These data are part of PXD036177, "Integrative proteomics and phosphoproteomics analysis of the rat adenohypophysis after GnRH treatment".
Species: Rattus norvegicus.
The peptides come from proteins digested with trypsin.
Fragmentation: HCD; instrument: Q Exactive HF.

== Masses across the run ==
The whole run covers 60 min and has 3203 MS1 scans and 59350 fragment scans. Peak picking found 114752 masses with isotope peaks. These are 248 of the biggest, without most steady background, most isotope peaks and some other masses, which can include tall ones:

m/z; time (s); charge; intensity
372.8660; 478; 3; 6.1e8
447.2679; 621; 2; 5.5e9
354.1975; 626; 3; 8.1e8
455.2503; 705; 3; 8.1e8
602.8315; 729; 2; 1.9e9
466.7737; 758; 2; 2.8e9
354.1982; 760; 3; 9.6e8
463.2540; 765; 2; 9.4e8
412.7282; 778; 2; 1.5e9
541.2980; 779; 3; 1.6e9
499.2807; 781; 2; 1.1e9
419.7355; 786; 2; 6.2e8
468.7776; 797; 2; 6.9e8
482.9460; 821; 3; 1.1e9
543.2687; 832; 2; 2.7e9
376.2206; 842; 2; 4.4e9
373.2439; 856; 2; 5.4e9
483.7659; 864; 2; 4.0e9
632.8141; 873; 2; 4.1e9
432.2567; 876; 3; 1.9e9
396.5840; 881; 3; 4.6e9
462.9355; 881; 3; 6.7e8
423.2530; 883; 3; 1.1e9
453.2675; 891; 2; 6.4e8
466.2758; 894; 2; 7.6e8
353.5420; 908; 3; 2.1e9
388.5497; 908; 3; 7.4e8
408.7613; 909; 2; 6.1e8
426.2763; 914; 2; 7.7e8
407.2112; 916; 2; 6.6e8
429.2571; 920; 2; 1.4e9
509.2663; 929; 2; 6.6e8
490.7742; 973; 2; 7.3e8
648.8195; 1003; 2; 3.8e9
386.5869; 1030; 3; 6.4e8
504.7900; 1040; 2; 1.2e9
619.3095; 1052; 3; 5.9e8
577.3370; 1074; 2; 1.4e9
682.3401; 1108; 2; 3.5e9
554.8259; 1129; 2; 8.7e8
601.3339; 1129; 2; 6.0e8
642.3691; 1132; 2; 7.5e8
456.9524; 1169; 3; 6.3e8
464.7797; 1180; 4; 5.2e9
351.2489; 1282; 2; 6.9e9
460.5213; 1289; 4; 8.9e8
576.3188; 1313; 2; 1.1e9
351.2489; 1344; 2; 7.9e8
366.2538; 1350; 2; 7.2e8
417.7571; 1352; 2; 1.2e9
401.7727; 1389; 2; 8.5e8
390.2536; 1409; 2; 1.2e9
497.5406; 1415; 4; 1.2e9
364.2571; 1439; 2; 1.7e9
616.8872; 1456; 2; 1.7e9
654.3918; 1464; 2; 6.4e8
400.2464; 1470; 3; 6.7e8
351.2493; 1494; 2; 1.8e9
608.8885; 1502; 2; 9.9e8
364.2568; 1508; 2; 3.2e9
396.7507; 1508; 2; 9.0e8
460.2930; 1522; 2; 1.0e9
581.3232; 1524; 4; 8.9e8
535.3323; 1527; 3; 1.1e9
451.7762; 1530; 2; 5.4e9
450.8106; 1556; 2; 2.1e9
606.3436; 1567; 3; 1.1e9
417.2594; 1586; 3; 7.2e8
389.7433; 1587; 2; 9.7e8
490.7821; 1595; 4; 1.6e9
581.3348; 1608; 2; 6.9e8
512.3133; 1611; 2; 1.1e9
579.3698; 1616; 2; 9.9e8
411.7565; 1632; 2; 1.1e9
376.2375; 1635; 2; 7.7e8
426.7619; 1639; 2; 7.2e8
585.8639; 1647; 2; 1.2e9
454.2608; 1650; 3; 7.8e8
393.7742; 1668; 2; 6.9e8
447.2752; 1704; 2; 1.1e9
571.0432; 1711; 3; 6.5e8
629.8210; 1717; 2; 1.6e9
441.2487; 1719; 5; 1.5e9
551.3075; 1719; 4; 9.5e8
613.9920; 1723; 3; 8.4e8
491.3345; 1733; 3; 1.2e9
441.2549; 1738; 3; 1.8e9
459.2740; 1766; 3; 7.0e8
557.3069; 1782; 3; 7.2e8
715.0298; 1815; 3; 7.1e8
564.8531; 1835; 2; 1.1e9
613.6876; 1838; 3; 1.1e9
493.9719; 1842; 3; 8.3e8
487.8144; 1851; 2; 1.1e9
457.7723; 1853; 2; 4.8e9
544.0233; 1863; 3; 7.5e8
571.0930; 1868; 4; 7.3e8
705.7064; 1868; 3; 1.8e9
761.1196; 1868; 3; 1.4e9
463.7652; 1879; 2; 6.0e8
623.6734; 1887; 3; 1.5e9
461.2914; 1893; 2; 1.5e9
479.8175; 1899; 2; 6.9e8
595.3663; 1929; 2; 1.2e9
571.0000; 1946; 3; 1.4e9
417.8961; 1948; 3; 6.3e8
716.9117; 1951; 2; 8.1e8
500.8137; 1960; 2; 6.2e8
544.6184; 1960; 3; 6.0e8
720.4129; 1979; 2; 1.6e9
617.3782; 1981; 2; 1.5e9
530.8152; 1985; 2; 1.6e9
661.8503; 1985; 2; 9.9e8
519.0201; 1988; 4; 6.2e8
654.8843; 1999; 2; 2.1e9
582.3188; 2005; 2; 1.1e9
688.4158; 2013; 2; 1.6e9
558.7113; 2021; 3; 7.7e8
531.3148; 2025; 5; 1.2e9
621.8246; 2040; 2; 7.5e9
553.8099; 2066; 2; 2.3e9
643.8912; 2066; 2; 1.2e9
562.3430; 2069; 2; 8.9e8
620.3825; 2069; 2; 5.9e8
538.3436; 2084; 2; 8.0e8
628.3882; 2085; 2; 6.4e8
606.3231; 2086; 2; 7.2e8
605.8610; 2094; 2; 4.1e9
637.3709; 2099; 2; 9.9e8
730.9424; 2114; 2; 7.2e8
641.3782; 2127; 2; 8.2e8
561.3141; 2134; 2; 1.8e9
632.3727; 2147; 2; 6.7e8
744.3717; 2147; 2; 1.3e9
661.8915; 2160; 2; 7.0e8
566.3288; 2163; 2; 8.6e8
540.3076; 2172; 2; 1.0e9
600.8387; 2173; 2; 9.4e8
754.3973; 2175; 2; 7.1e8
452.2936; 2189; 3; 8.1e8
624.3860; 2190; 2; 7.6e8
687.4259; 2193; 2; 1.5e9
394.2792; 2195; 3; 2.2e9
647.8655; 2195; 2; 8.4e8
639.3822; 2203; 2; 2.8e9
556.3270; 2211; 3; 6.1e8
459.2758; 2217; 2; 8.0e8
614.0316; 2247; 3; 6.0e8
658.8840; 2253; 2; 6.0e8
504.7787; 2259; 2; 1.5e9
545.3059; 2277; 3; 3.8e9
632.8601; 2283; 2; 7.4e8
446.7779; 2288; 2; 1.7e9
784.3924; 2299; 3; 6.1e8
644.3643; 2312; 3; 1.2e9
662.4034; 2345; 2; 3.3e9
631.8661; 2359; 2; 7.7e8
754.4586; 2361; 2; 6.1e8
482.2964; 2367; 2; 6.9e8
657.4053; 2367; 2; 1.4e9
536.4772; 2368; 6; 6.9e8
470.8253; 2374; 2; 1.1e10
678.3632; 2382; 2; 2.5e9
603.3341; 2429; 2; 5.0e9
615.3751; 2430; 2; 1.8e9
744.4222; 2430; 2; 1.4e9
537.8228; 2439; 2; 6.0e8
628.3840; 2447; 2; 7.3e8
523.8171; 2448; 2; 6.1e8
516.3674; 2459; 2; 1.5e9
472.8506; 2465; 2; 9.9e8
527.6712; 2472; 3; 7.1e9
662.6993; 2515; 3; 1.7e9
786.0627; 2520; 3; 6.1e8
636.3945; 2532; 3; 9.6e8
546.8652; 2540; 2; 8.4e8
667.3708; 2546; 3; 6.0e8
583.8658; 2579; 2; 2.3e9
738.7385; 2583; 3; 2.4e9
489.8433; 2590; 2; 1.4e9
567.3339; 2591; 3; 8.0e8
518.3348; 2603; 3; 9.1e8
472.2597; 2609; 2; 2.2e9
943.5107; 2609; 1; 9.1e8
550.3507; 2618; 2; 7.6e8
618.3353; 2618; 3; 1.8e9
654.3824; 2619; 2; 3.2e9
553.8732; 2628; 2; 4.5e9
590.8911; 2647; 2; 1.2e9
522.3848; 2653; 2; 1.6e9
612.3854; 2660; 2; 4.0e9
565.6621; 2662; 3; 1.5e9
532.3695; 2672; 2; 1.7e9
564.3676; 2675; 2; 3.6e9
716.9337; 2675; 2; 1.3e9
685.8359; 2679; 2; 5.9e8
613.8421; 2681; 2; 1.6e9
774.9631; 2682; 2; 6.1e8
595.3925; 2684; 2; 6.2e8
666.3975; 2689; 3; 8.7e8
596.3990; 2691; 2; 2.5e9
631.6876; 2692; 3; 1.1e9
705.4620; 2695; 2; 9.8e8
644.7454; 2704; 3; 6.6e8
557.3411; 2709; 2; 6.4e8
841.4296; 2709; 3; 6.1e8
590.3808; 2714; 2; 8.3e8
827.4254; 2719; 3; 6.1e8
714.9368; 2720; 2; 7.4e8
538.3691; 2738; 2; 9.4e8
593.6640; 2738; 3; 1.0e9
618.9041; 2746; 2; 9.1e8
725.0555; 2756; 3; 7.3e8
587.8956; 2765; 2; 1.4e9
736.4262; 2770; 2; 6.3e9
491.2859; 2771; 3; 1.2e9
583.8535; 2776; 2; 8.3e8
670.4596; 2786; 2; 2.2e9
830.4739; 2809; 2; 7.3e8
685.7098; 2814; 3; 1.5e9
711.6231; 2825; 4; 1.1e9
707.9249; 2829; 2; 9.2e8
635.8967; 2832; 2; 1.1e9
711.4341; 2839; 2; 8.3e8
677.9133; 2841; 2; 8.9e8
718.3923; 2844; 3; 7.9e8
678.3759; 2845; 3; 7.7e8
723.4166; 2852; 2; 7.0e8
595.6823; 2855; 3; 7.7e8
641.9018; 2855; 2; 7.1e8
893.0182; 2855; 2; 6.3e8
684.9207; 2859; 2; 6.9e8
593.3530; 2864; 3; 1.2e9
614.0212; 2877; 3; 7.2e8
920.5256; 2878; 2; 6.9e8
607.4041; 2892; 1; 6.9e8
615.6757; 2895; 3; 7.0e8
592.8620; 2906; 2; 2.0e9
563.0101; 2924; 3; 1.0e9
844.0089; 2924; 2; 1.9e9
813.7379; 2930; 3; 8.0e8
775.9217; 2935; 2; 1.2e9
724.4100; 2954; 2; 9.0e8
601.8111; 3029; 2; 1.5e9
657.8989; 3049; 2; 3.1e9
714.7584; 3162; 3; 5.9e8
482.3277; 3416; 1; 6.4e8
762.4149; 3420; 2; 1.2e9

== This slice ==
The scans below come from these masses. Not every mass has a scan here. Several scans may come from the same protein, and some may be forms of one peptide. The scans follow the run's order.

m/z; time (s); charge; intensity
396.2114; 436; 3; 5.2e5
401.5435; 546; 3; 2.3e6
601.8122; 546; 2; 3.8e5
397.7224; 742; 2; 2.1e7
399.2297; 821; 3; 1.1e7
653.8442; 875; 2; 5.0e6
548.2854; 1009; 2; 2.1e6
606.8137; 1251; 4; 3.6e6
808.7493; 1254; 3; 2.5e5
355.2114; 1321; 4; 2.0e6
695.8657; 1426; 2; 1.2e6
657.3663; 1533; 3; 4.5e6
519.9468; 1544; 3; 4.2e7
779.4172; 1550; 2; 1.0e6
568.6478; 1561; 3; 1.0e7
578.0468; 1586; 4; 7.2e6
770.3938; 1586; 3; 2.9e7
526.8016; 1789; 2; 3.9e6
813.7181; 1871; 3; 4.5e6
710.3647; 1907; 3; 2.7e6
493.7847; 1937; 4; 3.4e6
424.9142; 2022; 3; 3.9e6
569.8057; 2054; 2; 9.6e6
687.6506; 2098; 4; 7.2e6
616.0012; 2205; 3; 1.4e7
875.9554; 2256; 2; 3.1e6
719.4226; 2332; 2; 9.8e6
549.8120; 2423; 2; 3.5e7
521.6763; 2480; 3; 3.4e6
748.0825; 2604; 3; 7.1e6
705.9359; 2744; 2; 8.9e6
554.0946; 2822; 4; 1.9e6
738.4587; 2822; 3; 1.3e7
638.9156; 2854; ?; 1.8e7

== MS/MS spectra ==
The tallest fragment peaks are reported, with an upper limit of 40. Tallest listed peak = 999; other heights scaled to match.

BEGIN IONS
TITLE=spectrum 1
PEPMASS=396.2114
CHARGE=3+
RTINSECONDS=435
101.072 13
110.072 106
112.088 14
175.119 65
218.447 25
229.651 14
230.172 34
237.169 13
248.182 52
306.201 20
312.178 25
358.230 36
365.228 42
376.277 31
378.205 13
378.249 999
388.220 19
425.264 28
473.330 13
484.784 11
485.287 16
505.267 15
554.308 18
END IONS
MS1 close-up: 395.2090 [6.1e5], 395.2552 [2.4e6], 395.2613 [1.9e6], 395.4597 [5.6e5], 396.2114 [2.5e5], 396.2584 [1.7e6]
Matched peaks: 110.072 -> immonium H, 175.119 -> y1, 358.230 -> b1, 230.172 -> tag ion, 425.264 -> y3, 312.178 -> y2, 554.308 -> y4, 505.267 -> b2, 112.088 -> immonium R-17, 101.072 -> immonium Q
Sequence: (tmt)-QM(ox)QEIHR
Confidence in the match: high

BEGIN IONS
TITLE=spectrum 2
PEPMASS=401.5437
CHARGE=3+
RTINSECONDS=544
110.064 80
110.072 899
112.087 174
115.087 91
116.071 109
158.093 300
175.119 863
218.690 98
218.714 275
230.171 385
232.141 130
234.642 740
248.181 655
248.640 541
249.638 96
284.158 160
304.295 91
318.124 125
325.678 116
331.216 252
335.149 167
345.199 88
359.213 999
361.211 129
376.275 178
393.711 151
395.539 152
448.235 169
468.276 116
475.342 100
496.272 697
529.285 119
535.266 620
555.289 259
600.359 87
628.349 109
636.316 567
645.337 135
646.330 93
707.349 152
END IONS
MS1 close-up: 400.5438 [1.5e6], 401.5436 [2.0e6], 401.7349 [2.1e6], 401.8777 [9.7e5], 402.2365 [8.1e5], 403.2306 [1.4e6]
Matched peaks: 359.213 -> b1, 110.072 -> immonium H, 175.119 -> y1, 496.272 -> b2, 535.266 -> y4, 636.316 -> y5, 248.640 -> b2(2+), 230.171 -> tag ion, 158.093 -> y1-17, 331.216 -> a1, 112.087 -> immonium R-17, 448.235 -> y3, 335.149 -> y2, 284.158 -> b3(2+), 707.349 -> y6, 395.539 -> precursor-18(3+), 318.124 -> y2-17, 468.276 -> a2, 325.678 -> b4-18(2+)
Sequence: (tmt)-EHATSLC(cam)R
Confidence in the match: high

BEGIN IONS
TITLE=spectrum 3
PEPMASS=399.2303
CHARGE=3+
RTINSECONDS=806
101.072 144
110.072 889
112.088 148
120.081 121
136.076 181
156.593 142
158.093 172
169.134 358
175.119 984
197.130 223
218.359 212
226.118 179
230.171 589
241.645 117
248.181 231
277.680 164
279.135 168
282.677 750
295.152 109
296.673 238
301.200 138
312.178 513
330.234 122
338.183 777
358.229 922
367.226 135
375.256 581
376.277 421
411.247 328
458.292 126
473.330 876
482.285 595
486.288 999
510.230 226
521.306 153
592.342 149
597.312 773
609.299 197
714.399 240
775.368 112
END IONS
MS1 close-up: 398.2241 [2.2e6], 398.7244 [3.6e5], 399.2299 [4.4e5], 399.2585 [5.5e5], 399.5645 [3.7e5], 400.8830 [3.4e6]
Matched peaks: 486.288 -> b2, 175.119 -> y1, 358.229 -> b1, 110.072 -> immonium H, 597.312 -> y5, 482.285 -> y4, 230.171 -> tag ion, 312.178 -> y2, 411.247 -> y3, 714.399 -> b4, 158.093 -> y1-17, 112.088 -> immonium R-17, 101.072 -> immonium Q, 156.593 -> y2(2+), 458.292 -> a2, 330.234 -> a1, 241.645 -> y4(2+), 295.152 -> y2-17
Sequence: (tmt)-QQLDAVHR
Confidence in the match: high

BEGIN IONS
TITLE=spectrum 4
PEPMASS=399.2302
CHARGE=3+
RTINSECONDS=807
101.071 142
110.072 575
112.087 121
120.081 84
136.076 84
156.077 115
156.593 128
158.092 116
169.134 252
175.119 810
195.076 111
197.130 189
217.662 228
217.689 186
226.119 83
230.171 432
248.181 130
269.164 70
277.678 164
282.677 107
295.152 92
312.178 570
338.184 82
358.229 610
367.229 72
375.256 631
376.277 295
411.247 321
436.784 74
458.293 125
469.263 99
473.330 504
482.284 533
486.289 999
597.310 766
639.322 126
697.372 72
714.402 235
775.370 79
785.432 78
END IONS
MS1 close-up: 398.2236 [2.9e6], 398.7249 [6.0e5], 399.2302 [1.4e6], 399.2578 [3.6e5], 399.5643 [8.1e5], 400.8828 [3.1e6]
The same precursor as scan 3 and at about the same time. Recurring here: that scan's b2, b4, y1, y2, y2(2+), y3, y4 and y5.
Matched peaks: 486.289 -> b2, 175.119 -> y1, 597.310 -> y5, 358.229 -> b1, 110.072 -> immonium H, 312.178 -> y2, 482.284 -> y4, 230.171 -> tag ion, 411.247 -> y3, 714.402 -> b4, 101.071 -> immonium Q, 156.593 -> y2(2+), 458.293 -> a2, 112.087 -> immonium R-17, 158.092 -> y1-17, 469.263 -> b2-17, 295.152 -> y2-17, 785.432 -> b5, 697.372 -> b4-17
Sequence: (tmt)-QQLDAVHR
Confidence in the match: high

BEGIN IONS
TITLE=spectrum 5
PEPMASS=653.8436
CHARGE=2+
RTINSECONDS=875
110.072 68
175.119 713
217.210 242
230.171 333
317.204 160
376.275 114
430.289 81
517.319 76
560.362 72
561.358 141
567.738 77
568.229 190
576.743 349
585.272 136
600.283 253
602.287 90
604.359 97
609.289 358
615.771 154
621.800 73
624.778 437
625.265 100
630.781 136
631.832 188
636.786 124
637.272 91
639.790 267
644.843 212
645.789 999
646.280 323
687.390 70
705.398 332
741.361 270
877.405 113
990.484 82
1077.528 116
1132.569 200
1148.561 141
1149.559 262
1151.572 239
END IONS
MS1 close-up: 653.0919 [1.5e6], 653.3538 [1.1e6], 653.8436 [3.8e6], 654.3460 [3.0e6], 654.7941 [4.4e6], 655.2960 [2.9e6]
Matched peaks: 175.119 -> y1, 230.171 -> tag ion, 705.398 -> b5, 644.843 -> precursor-18(2+), 1132.569 -> b9, 317.204 -> b1, 585.272 -> y5-17, 877.405 -> y8, 604.359 -> b4, 602.287 -> y5, 990.484 -> y9, 430.289 -> b2, 517.319 -> b3, 687.390 -> b5-18
Sequence: (tmt)-SLSSTPNTDR
Confidence in the match: high

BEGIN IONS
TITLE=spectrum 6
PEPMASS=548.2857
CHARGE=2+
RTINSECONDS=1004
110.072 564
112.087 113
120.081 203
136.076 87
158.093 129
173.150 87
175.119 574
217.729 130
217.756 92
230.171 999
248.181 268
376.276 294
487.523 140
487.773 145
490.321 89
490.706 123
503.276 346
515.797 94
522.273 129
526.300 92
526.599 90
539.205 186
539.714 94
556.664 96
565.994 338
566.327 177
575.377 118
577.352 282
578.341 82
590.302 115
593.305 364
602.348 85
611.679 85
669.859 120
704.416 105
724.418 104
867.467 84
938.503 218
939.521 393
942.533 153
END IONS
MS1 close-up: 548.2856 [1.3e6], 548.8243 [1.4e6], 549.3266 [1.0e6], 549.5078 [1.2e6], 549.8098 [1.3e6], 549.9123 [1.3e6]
Matched peaks: 230.171 -> tag ion, 175.119 -> y1, 593.305 -> y5, 503.276 -> b3, 120.081 -> immonium F, 158.093 -> y1-17, 590.302 -> b4, 112.087 -> immonium R-17
Sequence: (tmt)-SADSPSFR
Confidence in the match: low

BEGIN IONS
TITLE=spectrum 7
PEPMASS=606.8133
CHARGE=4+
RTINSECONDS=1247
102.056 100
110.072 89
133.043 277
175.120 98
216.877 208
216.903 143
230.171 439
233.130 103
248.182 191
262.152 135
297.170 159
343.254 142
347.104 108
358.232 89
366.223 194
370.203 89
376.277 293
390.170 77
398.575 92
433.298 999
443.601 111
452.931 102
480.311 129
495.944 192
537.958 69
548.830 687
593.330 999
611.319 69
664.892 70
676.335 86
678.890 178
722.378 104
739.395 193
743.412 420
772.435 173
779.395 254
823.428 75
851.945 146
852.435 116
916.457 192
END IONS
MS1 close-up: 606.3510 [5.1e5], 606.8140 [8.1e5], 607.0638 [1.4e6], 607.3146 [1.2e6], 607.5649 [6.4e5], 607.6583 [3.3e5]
Matched peaks: 433.298 -> y2, 593.330 -> y3, 548.830 -> b6(2+), 230.171 -> tag ion, 743.412 -> b9(2+), 376.277 -> y1, 133.043 -> immonium C(cam), 779.395 -> y5, 366.223 -> b6(3+), 739.395 -> b5, 495.944 -> b9(3+), 916.457 -> b12(2+), 678.890 -> b8(2+), 297.170 -> y3(2+), 851.945 -> b11(2+), 343.254 -> b1, 480.311 -> b2, 347.104 -> int(EC(cam)G), 722.378 -> y4, 452.931 -> b8(3+), 102.056 -> immonium E, 398.575 -> b7(3+), 370.203 -> b5(2+), 110.072 -> immonium H, 390.170 -> int(PYE), 823.428 -> b10(2+)
Sequence: (tmt)-IHSGDK(tmt)PYEC(cam)GEC(cam)GK(tmt)
Confidence in the match: high

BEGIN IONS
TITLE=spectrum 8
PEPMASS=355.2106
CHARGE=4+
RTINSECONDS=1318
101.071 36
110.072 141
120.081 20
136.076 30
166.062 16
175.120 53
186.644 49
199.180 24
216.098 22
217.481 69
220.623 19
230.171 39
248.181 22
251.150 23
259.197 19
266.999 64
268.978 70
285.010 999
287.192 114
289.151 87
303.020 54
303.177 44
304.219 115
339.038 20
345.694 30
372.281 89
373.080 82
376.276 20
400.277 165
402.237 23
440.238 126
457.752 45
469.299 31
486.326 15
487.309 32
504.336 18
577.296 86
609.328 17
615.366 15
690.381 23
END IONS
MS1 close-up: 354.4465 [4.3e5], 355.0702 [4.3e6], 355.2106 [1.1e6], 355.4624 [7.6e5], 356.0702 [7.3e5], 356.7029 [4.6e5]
Matched peaks: 400.277 -> b2, 110.072 -> immonium H, 440.238 -> y3, 287.192 -> b1, 372.281 -> a2, 289.151 -> y4(2+), 577.296 -> y4, 175.120 -> y1, 457.752 -> y7-17(2+), 303.177 -> y2, 230.171 -> tag ion, 101.071 -> immonium Q, 487.309 -> b3, 469.299 -> b3-18, 345.694 -> y5(2+), 690.381 -> y5, 402.237 -> y6(2+), 220.623 -> y3(2+), 259.197 -> a1, 615.366 -> b4
Sequence: (tmt)-GISQLIHHQR
Confidence in the match: high

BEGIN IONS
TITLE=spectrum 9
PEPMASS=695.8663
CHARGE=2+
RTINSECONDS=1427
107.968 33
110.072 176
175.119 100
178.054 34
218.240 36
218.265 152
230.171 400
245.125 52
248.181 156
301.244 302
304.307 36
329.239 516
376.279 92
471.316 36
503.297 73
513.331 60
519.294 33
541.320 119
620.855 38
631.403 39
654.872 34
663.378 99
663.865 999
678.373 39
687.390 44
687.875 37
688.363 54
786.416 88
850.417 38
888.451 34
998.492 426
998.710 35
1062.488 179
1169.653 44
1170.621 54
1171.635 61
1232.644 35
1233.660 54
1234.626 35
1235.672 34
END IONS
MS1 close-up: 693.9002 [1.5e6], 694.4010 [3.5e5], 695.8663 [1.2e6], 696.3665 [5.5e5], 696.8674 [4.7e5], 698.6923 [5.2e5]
Matched peaks: 663.865 -> precursor-64(2+), 329.239 -> b1, 998.492 -> y9-64, 230.171 -> tag ion, 301.244 -> a1, 1062.488 -> y9, 541.320 -> b3, 175.119 -> y1, 786.416 -> y7-64, 503.297 -> y4, 513.331 -> a3, 688.363 -> b4, 245.125 -> y2-17, 850.417 -> y7, 888.451 -> b6
Sequence: (tmt)-VPDM(ox)AEIQSR
Confidence in the match: high

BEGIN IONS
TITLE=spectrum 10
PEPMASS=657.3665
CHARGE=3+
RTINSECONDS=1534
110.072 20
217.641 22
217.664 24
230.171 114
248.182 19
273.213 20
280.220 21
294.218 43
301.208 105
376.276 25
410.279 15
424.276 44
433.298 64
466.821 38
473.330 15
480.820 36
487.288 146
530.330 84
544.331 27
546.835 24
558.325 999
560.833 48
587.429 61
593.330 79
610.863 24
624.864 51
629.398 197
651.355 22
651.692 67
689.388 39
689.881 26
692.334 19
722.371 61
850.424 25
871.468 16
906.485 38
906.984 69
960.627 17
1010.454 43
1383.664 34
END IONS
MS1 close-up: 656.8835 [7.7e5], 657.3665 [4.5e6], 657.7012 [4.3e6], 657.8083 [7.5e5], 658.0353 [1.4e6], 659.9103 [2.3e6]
Matched peaks: 230.171 -> tag ion, 593.330 -> y3, 651.692 -> precursor-17(3+), 433.298 -> y2, 587.429 -> b1, 722.371 -> y4, 624.864 -> b6(2+), 560.833 -> b5(2+), 424.276 -> b3(2+), 1010.454 -> y6, 294.218 -> b1(2+), 689.388 -> b7(2+), 480.820 -> b4(2+), 1383.664 -> y9, 850.424 -> y5, 376.276 -> y1, 692.334 -> y9(2+), 960.627 -> b4
Sequence: (tmt)-K(tmt)PYIC(cam)QEC(cam)GK(tmt)
Confidence in the match: high

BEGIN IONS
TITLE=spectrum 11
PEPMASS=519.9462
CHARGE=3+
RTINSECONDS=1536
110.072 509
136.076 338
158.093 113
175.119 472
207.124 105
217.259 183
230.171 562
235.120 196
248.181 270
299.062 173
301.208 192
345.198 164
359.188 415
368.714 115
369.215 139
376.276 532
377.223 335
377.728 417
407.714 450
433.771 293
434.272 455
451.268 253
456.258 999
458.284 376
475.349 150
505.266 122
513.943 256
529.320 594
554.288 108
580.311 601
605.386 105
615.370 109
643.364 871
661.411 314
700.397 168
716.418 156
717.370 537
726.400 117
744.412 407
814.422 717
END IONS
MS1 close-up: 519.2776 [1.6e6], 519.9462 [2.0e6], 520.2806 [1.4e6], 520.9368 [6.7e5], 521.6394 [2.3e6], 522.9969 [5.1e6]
Matched peaks: 643.364 -> b4, 814.422 -> y6, 580.311 -> y4, 529.320 -> b3, 230.171 -> tag ion, 717.370 -> y5, 110.072 -> immonium H, 175.119 -> y1, 407.714 -> y6(2+), 359.188 -> y5(2+), 744.412 -> b5, 458.284 -> b2, 136.076 -> immonium Y, 513.943 -> precursor-18(3+), 451.268 -> y3, 235.120 -> int(PH), 345.198 -> b1, 716.418 -> a5, 726.400 -> b5-18, 158.093 -> y1-17, 615.370 -> a4, 554.288 -> b8(2+), 207.124 -> int(PH-28)
Sequence: (tmt)-DIANTPHELYR
Confidence in the match: high

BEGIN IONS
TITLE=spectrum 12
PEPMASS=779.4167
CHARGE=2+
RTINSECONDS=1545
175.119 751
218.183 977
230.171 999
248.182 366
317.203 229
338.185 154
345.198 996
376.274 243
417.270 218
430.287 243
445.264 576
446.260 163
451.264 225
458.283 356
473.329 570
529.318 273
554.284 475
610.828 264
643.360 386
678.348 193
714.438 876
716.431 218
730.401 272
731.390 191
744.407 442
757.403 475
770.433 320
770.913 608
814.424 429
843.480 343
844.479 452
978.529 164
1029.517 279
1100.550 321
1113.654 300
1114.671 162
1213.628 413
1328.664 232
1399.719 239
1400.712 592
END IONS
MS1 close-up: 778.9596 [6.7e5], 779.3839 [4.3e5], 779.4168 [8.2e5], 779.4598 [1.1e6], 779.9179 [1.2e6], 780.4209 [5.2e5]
Same neutral mass as scan 11, at another charge and at about the same time. Shared peaks include scan 11's b2, b3, b4, b5, b8(2+), y1, y3 and y6.
Matched peaks: 230.171 -> tag ion, 345.198 -> b1, 175.119 -> y1, 770.913 -> precursor-17(2+), 554.284 -> b8(2+), 744.407 -> b5, 814.424 -> y6, 1213.628 -> y10, 643.360 -> b4, 458.283 -> b2, 1100.550 -> y9, 1029.517 -> y8, 529.318 -> b3, 610.828 -> b9(2+), 430.287 -> a2, 317.203 -> a1, 451.264 -> y3, 978.529 -> b7, 338.185 -> y2
Sequence: (tmt)-DIANTPHELYR
Confidence in the match: high

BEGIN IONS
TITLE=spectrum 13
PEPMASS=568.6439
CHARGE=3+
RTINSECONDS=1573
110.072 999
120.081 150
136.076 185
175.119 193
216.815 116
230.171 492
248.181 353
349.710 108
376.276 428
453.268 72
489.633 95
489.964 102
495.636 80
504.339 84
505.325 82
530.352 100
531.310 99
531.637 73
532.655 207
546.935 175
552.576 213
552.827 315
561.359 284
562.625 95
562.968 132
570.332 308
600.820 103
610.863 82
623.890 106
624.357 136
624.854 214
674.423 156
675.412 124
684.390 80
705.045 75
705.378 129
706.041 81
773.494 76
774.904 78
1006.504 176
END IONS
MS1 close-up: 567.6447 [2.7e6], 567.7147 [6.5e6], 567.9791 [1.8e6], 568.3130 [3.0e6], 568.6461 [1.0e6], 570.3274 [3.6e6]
Matched peaks: 110.072 -> immonium H, 230.171 -> tag ion, 376.276 -> y1, 561.359 -> y3, 1006.504 -> b7, 120.081 -> immonium F, 562.968 -> precursor-17(3+), 675.412 -> b4, 349.710 -> y4(2+), 504.339 -> y2
Sequence: (tmt)-NFLASEDHGQK(tmt)
Confidence in the match: high

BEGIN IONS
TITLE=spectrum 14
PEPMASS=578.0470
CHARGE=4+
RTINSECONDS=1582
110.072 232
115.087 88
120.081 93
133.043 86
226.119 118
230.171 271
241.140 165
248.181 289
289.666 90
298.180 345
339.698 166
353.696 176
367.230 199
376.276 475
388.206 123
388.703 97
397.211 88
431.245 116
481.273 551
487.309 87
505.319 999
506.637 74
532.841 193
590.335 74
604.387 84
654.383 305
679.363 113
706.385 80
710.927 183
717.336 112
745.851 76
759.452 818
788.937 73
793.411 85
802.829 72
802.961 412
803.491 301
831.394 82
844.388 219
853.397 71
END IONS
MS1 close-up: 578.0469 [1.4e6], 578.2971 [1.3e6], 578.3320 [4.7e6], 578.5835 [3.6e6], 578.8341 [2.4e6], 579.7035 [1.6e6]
Matched peaks: 505.319 -> y2, 376.276 -> y1, 230.171 -> tag ion, 110.072 -> immonium H, 844.388 -> b13-18(2+), 431.245 -> b2, 679.363 -> b4, 717.336 -> b10(2+), 120.081 -> immonium F, 487.309 -> y2-18, 133.043 -> immonium C(cam), 604.387 -> y3, 745.851 -> b11(2+), 853.397 -> b13(2+)
Sequence: (tmt)-NSFTC(cam)QVTHEGNTVEK(tmt)
Confidence in the match: fairly high

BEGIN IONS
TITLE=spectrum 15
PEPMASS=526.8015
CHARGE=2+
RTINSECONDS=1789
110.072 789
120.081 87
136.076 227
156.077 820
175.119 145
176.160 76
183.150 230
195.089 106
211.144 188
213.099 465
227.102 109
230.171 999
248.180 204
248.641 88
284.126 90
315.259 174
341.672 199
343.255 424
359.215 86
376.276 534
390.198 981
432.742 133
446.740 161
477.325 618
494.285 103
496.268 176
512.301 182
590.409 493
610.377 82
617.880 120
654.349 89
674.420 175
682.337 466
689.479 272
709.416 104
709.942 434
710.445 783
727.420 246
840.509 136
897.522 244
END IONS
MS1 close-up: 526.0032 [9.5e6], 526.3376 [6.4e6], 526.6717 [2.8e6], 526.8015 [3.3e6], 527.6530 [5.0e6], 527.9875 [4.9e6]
Matched peaks: 230.171 -> tag ion, 156.077 -> y1, 110.072 -> immonium H, 213.099 -> y2, 343.255 -> b1, 727.420 -> b5, 897.522 -> b7, 315.259 -> a1, 840.509 -> b6, 195.089 -> y2-18, 709.416 -> b5-18, 284.126 -> int(PEG)
Sequence: (tmt)-LPEGTLGH
Confidence in the match: high

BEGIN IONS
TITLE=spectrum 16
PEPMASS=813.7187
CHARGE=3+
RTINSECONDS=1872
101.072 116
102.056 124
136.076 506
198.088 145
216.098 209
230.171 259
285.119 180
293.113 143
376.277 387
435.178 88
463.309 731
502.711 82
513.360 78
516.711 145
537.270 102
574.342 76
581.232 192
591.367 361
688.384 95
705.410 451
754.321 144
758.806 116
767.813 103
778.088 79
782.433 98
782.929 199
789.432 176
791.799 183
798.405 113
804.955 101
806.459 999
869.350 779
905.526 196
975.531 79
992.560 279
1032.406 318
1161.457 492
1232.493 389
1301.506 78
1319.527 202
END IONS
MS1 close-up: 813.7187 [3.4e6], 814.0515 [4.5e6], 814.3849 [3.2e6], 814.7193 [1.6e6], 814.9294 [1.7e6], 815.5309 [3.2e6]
Matched peaks: 806.459 -> y5, 869.350 -> b5, 463.309 -> y2, 136.076 -> immonium Y, 1161.457 -> b7, 705.410 -> y4, 1232.493 -> b8, 376.277 -> y1, 591.367 -> y3, 1032.406 -> b6, 992.560 -> y7, 230.171 -> tag ion, 216.098 -> int(SQ), 1319.527 -> b9, 905.526 -> y6, 789.432 -> y5-17, 198.088 -> int(SQ-18), 754.321 -> b4, 293.113 -> int(YE), 102.056 -> immonium E, 101.072 -> immonium Q, 537.270 -> b2, 688.384 -> y4-17, 975.531 -> y7-17, 1301.506 -> b9-18, 574.342 -> y3-17
Sequence: (tmt)-FC(cam)GC(cam)DYEASQSVTNQSK(tmt)
Confidence in the match: high

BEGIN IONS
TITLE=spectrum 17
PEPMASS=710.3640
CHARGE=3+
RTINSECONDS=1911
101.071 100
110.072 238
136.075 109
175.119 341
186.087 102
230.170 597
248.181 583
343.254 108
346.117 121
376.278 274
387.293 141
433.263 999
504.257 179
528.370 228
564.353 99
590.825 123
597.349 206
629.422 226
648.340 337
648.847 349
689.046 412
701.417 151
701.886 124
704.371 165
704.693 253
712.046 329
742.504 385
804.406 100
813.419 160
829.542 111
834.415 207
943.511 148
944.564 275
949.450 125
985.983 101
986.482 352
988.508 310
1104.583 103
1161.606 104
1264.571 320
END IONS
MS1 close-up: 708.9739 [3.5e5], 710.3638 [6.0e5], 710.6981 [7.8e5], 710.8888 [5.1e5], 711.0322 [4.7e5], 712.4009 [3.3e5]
Matched peaks: 433.263 -> b3(2+), 230.170 -> tag ion, 648.847 -> b6(2+) 13C, 175.119 -> y1, 648.340 -> b6(2+), 1264.571 -> y10, 704.693 -> precursor-17(3+), 834.415 -> y7, 504.257 -> y4, 813.419 -> b9(2+), 949.450 -> y8, 590.825 -> b5(2+), 136.075 -> immonium Y, 101.071 -> immonium Q, 804.406 -> b9-18(2+)
Sequence: (tmt)-K(tmt)YDWEDTTQPMTR
Confidence in the match: fairly high

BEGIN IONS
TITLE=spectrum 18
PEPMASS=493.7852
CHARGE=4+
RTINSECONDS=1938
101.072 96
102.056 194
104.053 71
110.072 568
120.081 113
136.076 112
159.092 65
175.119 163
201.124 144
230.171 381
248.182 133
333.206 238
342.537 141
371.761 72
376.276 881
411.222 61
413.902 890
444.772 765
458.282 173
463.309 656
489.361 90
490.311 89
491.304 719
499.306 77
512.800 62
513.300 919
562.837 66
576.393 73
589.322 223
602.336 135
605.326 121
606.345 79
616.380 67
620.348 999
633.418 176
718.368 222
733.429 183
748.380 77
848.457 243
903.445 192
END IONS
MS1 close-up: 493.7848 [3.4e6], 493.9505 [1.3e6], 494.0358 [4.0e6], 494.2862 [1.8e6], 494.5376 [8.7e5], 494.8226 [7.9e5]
Matched peaks: 620.348 -> y3, 513.300 -> b4(2+), 413.902 -> b6(3+), 376.276 -> y1, 444.772 -> b3(2+), 491.304 -> y2, 110.072 -> immonium H, 230.171 -> tag ion, 848.457 -> y5, 102.056 -> immonium E, 733.429 -> y4, 342.537 -> b4(3+), 602.336 -> y3-18, 562.837 -> b5(2+), 159.092 -> immonium W
Sequence: (tmt)-WK(tmt)DHVDLEDK(tmt)
Confidence in the match: high
Another precursor seems to contribute: (tmt)-VEMEQGLSK(tmt) [z=3] - 458.282 -> b2, 463.309 -> y2, 576.393 -> y3, 589.322 -> b3, 633.418 -> y4, 718.368 -> b4, 903.445 -> b6

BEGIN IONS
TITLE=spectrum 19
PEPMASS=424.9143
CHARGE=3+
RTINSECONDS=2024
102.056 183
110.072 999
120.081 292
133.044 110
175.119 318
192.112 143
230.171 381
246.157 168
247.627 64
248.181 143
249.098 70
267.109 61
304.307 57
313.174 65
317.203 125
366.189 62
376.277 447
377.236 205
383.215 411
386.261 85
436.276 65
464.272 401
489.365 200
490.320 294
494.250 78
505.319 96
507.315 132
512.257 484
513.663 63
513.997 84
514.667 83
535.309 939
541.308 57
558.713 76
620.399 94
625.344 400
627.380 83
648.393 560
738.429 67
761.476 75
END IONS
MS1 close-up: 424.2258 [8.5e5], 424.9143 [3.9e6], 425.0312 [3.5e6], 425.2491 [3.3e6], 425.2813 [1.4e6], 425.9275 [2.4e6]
Matched peaks: 110.072 -> immonium H, 535.309 -> b3, 648.393 -> b4, 512.257 -> y4, 383.215 -> y3, 464.272 -> b2, 625.344 -> y5, 230.171 -> tag ion, 175.119 -> y1, 120.081 -> immonium F, 102.056 -> immonium E, 246.157 -> y2, 192.112 -> y3(2+), 507.315 -> a3, 317.203 -> b1, 620.399 -> a4, 494.250 -> y4-18, 761.476 -> b5, 249.098 -> int(EH-18), 738.429 -> y6, 313.174 -> y5(2+), 436.276 -> a2, 247.627 -> y4-18(2+), 366.189 -> y3-17, 267.109 -> int(EH)
Sequence: (tmt)-SFALLEHAR
Confidence in the match: high

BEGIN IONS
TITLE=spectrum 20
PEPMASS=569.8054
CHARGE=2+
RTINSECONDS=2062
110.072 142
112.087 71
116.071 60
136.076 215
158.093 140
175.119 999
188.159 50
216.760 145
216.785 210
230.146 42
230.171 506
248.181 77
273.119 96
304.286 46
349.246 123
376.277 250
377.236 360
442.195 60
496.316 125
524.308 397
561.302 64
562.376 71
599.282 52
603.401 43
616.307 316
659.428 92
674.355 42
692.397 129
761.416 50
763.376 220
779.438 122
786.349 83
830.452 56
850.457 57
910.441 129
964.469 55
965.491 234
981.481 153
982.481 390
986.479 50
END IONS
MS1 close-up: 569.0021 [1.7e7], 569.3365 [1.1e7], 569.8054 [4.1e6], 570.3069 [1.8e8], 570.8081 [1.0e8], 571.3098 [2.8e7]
Matched peaks: -
Sequence: unassigned

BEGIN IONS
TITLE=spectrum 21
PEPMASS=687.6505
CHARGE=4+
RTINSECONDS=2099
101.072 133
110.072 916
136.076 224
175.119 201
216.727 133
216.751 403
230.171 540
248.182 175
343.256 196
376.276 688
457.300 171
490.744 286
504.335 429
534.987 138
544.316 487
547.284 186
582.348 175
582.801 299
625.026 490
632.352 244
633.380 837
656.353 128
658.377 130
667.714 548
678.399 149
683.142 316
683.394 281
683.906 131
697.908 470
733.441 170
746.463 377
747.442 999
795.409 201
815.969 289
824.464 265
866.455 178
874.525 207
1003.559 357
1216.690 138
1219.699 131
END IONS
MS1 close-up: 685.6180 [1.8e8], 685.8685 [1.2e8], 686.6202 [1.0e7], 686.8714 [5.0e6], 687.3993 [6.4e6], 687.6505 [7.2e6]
Matched peaks: 747.442 -> b9(2+), 110.072 -> immonium H, 633.380 -> y3, 376.276 -> y1, 667.714 -> b13(3+), 230.171 -> tag ion, 625.026 -> b12(3+), 544.316 -> b10(3+), 697.908 -> b8(2+), 504.335 -> y2, 746.463 -> y4, 1003.559 -> y6, 683.142 -> precursor-17(4+), 815.969 -> b10(2+), 683.394 -> precursor-17(4+) 13C, 874.525 -> y5, 343.256 -> b1, 457.300 -> b2, 101.072 -> immonium Q
Sequence: (tmt)-INPPK(tmt)EEQVHIEQIEQK(tmt) selected as M+1
Confidence in the match: high

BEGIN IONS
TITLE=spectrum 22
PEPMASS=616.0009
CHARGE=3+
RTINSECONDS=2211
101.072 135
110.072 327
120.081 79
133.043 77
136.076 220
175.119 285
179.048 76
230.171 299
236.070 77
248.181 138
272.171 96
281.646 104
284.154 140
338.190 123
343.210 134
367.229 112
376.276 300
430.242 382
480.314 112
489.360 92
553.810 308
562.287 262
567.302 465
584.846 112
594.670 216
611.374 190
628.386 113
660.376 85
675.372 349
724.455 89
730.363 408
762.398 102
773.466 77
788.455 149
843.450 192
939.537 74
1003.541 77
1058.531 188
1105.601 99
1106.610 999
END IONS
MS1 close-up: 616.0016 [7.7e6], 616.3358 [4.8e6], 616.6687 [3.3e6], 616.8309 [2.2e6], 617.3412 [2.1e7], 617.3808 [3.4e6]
Matched peaks: 567.302 -> y5, 730.363 -> y6, 430.242 -> y4, 675.372 -> b4, 110.072 -> immonium H, 230.171 -> tag ion, 175.119 -> y1, 562.287 -> b3, 136.076 -> immonium Y, 594.670 -> precursor-64(3+), 843.450 -> y7, 611.374 -> b4-64, 1058.531 -> y9, 788.455 -> b5, 284.154 -> y5(2+), 101.072 -> immonium Q, 343.210 -> y3, 724.455 -> b5-64, 1003.541 -> b7
Sequence: (tmt)-NM(ox)ALLSQLYHSPAR
Confidence in the match: high

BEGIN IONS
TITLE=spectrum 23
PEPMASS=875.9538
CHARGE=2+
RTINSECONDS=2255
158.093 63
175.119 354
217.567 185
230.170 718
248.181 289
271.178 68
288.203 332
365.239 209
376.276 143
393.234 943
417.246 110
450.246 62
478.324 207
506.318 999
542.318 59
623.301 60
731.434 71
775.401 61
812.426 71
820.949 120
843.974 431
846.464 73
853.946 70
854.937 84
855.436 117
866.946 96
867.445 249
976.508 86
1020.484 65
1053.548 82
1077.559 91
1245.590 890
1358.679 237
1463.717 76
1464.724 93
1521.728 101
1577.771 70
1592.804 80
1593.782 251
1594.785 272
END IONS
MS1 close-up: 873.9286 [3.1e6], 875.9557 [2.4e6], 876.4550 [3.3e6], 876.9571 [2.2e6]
Matched peaks: 506.318 -> b2, 393.234 -> b1, 1245.590 -> y10, 230.170 -> tag ion, 175.119 -> y1, 288.203 -> y2, 867.445 -> precursor-17(2+), 1358.679 -> y11, 365.239 -> a1, 478.324 -> a2, 417.246 -> y3, 866.946 -> precursor-18(2+), 1464.724 -> b10 13C, 1077.559 -> b7, 976.508 -> b6, 1463.717 -> b10, 731.434 -> b4, 271.178 -> y2-17, 1020.484 -> y8, 158.093 -> y1-17, 775.401 -> y6, 623.301 -> y10(2+)
Sequence: (tmt)-YLPQNMTQEELR
Confidence in the match: high

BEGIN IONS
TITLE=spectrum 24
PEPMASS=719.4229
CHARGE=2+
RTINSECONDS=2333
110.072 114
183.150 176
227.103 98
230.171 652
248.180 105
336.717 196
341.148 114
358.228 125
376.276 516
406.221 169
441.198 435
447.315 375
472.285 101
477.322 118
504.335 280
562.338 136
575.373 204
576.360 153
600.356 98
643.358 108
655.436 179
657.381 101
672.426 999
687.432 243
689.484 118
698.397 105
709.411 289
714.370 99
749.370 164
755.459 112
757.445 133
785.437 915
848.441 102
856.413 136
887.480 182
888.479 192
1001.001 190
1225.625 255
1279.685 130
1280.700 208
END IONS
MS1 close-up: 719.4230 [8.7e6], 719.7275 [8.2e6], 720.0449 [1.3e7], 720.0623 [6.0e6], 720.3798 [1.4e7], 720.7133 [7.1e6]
Matched peaks: 230.171 -> tag ion, 376.276 -> y1, 749.370 -> b4, 358.228 -> b1, 477.322 -> y2, 689.484 -> y4, 848.441 -> b5
Sequence: (tmt)-QEFDVITK(tmt)
Confidence in the match: fairly high

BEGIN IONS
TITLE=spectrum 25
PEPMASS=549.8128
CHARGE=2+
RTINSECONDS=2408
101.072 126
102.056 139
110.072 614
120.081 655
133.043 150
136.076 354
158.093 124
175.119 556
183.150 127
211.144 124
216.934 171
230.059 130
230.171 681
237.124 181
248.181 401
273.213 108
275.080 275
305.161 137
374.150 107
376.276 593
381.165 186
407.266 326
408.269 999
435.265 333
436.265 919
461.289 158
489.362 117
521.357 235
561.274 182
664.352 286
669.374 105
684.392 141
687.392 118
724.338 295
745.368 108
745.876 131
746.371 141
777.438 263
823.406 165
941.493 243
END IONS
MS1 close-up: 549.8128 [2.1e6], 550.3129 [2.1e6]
Matched peaks: 230.171 -> tag ion, 120.081 -> immonium F, 175.119 -> y1, 664.352 -> b4, 777.438 -> b5, 102.056 -> immonium E, 305.161 -> y2-17, 158.093 -> y1-17, 273.213 -> a1, 669.374 -> y5
Sequence: (tmt)-AESFIFR
Confidence in the match: high

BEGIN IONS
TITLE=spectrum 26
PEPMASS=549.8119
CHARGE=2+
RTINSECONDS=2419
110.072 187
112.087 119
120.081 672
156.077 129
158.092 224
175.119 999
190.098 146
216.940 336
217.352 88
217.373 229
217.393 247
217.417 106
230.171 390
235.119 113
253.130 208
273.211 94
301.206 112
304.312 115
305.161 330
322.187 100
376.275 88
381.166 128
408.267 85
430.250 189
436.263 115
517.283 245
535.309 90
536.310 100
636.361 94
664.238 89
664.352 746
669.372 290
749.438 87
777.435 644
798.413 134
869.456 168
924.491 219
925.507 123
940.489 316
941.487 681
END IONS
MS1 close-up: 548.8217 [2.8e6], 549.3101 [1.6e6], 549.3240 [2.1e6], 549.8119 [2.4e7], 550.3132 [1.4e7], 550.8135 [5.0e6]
Same precursor as scan 25 and at about the same time. Recurring here: scan 25's b4, b5, y1 and y5.
Matched peaks: 175.119 -> y1, 664.352 -> b4, 120.081 -> immonium F, 777.435 -> b5, 230.171 -> tag ion, 305.161 -> y2-17, 669.372 -> y5, 517.283 -> b3, 158.092 -> y1-17, 430.250 -> b2, 798.413 -> y6, 112.087 -> immonium R-17, 301.206 -> b1, 322.187 -> y2, 273.211 -> a1, 749.438 -> a5
Sequence: (tmt)-AESFIFR
Confidence in the match: high

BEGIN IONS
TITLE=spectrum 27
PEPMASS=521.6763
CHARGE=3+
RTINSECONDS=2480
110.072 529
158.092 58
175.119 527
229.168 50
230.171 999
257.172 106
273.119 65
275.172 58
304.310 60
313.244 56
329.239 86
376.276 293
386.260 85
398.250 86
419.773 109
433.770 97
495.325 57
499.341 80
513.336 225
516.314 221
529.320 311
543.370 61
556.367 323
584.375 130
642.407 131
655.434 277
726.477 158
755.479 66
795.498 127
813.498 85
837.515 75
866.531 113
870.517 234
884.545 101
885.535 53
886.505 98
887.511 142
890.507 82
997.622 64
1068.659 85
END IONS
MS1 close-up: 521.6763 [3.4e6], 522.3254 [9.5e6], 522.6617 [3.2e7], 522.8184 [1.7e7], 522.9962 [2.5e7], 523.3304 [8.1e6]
Matched peaks: -
Sequence: unassigned

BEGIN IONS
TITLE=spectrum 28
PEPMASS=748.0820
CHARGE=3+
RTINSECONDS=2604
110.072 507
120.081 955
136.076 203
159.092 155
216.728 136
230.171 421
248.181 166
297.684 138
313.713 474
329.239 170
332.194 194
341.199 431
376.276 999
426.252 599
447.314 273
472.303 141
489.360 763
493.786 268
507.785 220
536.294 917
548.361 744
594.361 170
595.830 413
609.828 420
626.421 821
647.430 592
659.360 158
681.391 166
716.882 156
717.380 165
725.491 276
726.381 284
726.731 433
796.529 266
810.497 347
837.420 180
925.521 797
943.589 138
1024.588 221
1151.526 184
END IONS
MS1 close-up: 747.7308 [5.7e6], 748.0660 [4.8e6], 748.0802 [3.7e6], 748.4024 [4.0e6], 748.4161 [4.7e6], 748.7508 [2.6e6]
Matched peaks: 376.276 -> y1, 120.081 -> immonium F, 536.294 -> b9(2+), 925.521 -> y6, 548.361 -> y3, 426.252 -> b7(2+), 647.430 -> y4, 110.072 -> immonium H, 341.199 -> b5(2+), 230.171 -> tag ion, 609.828 -> b10(2+), 810.497 -> y5, 447.314 -> y2, 1024.588 -> y7, 507.785 -> b8(2+), 136.076 -> immonium Y, 332.194 -> b5-18(2+), 329.239 -> b1, 594.361 -> b4, 681.391 -> b5, 717.380 -> b12(2+) 13C, 659.360 -> b11(2+), 716.882 -> b12(2+), 297.684 -> b4(2+)
Sequence: (tmt)-VAGHSLGYGFVN(deam)YVTAK(tmt)
Confidence in the match: high

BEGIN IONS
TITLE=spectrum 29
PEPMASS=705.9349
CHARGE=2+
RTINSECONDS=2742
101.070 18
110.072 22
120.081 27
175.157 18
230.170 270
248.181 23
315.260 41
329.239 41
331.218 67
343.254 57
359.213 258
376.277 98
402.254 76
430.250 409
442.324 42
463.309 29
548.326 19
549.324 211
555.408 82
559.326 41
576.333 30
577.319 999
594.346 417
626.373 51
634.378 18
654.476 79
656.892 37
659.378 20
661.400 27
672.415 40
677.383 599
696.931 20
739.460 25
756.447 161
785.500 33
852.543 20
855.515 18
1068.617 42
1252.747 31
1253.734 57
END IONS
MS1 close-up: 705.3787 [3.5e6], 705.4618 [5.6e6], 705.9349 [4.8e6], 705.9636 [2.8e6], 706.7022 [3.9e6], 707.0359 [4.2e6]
Matched peaks: 230.170 -> tag ion, 376.277 -> y1, 343.254 -> b1, 626.373 -> y3, 1068.617 -> y7, 315.260 -> a1, 559.326 -> b3, 672.415 -> b4, 785.500 -> b5, 463.309 -> y2, 739.460 -> y4, 852.543 -> y5, 696.931 -> precursor-18(2+)
Sequence: (tmt)-ISELIYSK(tmt)
Confidence in the match: fairly high
Another precursor seems to contribute: (tmt)-VLLVPGPEK(tmt) [z=2] - 442.324 -> b2, 555.408 -> b3, 654.476 -> b4, 756.447 -> y5, 855.515 -> y6

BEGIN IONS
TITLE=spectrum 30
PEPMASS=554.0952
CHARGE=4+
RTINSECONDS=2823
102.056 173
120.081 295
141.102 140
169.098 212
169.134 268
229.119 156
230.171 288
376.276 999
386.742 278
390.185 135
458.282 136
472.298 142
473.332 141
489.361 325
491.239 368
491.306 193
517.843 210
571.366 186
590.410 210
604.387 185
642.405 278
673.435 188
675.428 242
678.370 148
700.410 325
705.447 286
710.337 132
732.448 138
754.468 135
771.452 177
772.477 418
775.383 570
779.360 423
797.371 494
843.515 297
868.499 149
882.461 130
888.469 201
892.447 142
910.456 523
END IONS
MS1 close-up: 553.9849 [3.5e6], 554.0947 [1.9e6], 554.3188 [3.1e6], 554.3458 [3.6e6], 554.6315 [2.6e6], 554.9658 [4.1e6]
Matched peaks: 376.276 -> y1, 120.081 -> immonium F, 230.171 -> tag ion, 642.405 -> b4, 517.843 -> y5(2+), 673.435 -> y8(2+), 102.056 -> immonium E, 868.499 -> b6, 472.298 -> b2, 473.332 -> y2
Sequence: (tmt)-IEIGPEPTLFGK(tmt)PK(tmt)
Confidence in the match: fairly high

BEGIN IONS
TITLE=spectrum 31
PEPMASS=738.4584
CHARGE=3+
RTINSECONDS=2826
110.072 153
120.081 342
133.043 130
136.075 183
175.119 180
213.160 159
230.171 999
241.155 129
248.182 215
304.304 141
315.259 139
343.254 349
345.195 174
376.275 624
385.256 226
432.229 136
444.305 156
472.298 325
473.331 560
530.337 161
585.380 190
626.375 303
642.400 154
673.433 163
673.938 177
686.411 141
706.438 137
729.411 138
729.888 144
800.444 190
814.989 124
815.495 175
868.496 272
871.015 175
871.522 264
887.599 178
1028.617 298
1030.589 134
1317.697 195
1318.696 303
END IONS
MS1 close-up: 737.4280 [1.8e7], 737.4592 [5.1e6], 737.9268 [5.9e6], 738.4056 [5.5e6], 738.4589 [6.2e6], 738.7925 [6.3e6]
Same neutral mass as scan 30, at another charge and at about the same time. Recurring here: scan 30's b2, b4, b6, y1, y2 and y8(2+).
Matched peaks: 230.171 -> tag ion, 376.275 -> y1, 473.331 -> y2, 343.254 -> b1, 120.081 -> immonium F, 472.298 -> b2, 868.496 -> b6, 871.522 -> y12(2+), 585.380 -> b3, 887.599 -> y4, 673.938 -> y8(2+) 13C, 871.015 -> b12(2+), 815.495 -> y11(2+) 13C, 673.433 -> y8(2+), 444.305 -> y4(2+), 642.400 -> b4, 315.259 -> a1, 814.989 -> y11(2+)
Sequence: (tmt)-IEIGPEPTLFGK(tmt)PK(tmt)
Confidence in the match: high

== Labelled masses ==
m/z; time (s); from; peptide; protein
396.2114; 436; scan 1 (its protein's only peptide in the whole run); (tmt)-QM(ox)QEIHR; Klhl11 (rests on one peptide)
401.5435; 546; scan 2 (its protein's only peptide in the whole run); (tmt)-EHATSLC(cam)R; Commd4 (rests on one peptide)
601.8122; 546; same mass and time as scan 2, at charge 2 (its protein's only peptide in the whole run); (tmt)-EHATSLC(cam)R; Commd4 (rests on one peptide)
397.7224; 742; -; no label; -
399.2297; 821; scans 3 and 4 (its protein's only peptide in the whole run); (tmt)-QQLDAVHR; Atf7ip (rests on one peptide)
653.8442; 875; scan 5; (tmt)-SLSSTPNTDR; Zdbf2
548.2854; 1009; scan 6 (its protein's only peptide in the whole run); (tmt)-SADSPSFR (only a guess); Map3k3, if the peptide is right (rests on one peptide)
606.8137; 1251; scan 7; (tmt)-IHSGDK(tmt)PYEC(cam)GEC(cam)GK(tmt); Zfp92
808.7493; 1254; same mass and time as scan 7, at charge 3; (tmt)-IHSGDK(tmt)PYEC(cam)GEC(cam)GK(tmt); Zfp92
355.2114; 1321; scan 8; (tmt)-GISQLIHHQR; Zfp92
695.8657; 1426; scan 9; (tmt)-VPDM(ox)AEIQSR; Pnpla6
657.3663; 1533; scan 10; (tmt)-K(tmt)PYIC(cam)QEC(cam)GK(tmt); Zfp92
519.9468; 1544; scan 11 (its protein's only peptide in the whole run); (tmt)-DIANTPHELYR; Col6a2 (rests on one peptide)
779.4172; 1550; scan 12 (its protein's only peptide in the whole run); (tmt)-DIANTPHELYR; Col6a2 (rests on one peptide)
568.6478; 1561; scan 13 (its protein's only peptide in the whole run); (tmt)-NFLASEDHGQK(tmt); Kbtbd3 (rests on one peptide)
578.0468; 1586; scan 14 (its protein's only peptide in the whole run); (tmt)-NSFTC(cam)QVTHEGNTVEK(tmt); Ig lambda-2 chain C region (P20767) (rests on one peptide)
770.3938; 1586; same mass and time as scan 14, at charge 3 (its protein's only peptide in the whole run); (tmt)-NSFTC(cam)QVTHEGNTVEK(tmt); Ig lambda-2 chain C region (P20767) (rests on one peptide)
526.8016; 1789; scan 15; (tmt)-LPEGTLGH; Pnpla6
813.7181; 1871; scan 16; (tmt)-FC(cam)GC(cam)DYEASQSVTNQSK(tmt); Zdbf2
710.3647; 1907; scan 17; (tmt)-K(tmt)YDWEDTTQPMTR; Zdbf2
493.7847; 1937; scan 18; (tmt)-WK(tmt)DHVDLEDK(tmt); Zdbf2
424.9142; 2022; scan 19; (tmt)-SFALLEHAR; Zfp92
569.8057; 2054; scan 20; no label; -
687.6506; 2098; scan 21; (tmt)-INPPK(tmt)EEQVHIEQIEQK(tmt) selected as M+1; Zdbf2
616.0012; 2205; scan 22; (tmt)-NM(ox)ALLSQLYHSPAR; Elavl1
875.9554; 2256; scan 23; (tmt)-YLPQNMTQEELR; Elavl1
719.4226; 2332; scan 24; (tmt)-QEFDVITK(tmt); Zdbf2
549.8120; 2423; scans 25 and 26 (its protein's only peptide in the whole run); (tmt)-AESFIFR; Mtap (rests on one peptide)
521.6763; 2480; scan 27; no label; -
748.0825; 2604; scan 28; (tmt)-VAGHSLGYGFVN(deam)YVTAK(tmt); Elavl1
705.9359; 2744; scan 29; (tmt)-ISELIYSK(tmt); Zdbf2
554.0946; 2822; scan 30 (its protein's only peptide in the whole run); (tmt)-IEIGPEPTLFGK(tmt)PK(tmt); Inpp5f (rests on one peptide)
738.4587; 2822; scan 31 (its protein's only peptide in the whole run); (tmt)-IEIGPEPTLFGK(tmt)PK(tmt); Inpp5f (rests on one peptide)
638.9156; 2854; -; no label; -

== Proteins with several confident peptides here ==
- Scans 5, 16, 17, 18, 21, 24 and 29: 7 peptides of Zinc finger, DBF-type containing 2 (Zdbf2, D4A582). These scans cover residues 892-908, 1116-1123, 1138-1145, 1293-1302, 1618-1634, 1699-1711 and 2352-2361 of its 2376 residues.
- Scans 7, 8, 10 and 19: 4 peptides of ZFP92 zinc finger protein (Zfp92, A0ABK0LCL6). These scans cover residues 193-207, 240-248, 282-291 and 295-304 of its 491 residues.
- Scans 9 and 15: 2 peptides of Patatin-like phospholipase domain containing 6 (Pnpla6, M0R715). These scans cover residues 708-715 and 1178-1187 of its 1356 residues.
- Scans 22, 23 and 28: 3 peptides of ELAV-like protein 1 (Elavl1, B5DF91). These scans cover residues 26-37, 56-72 and 192-205 of its 326 residues.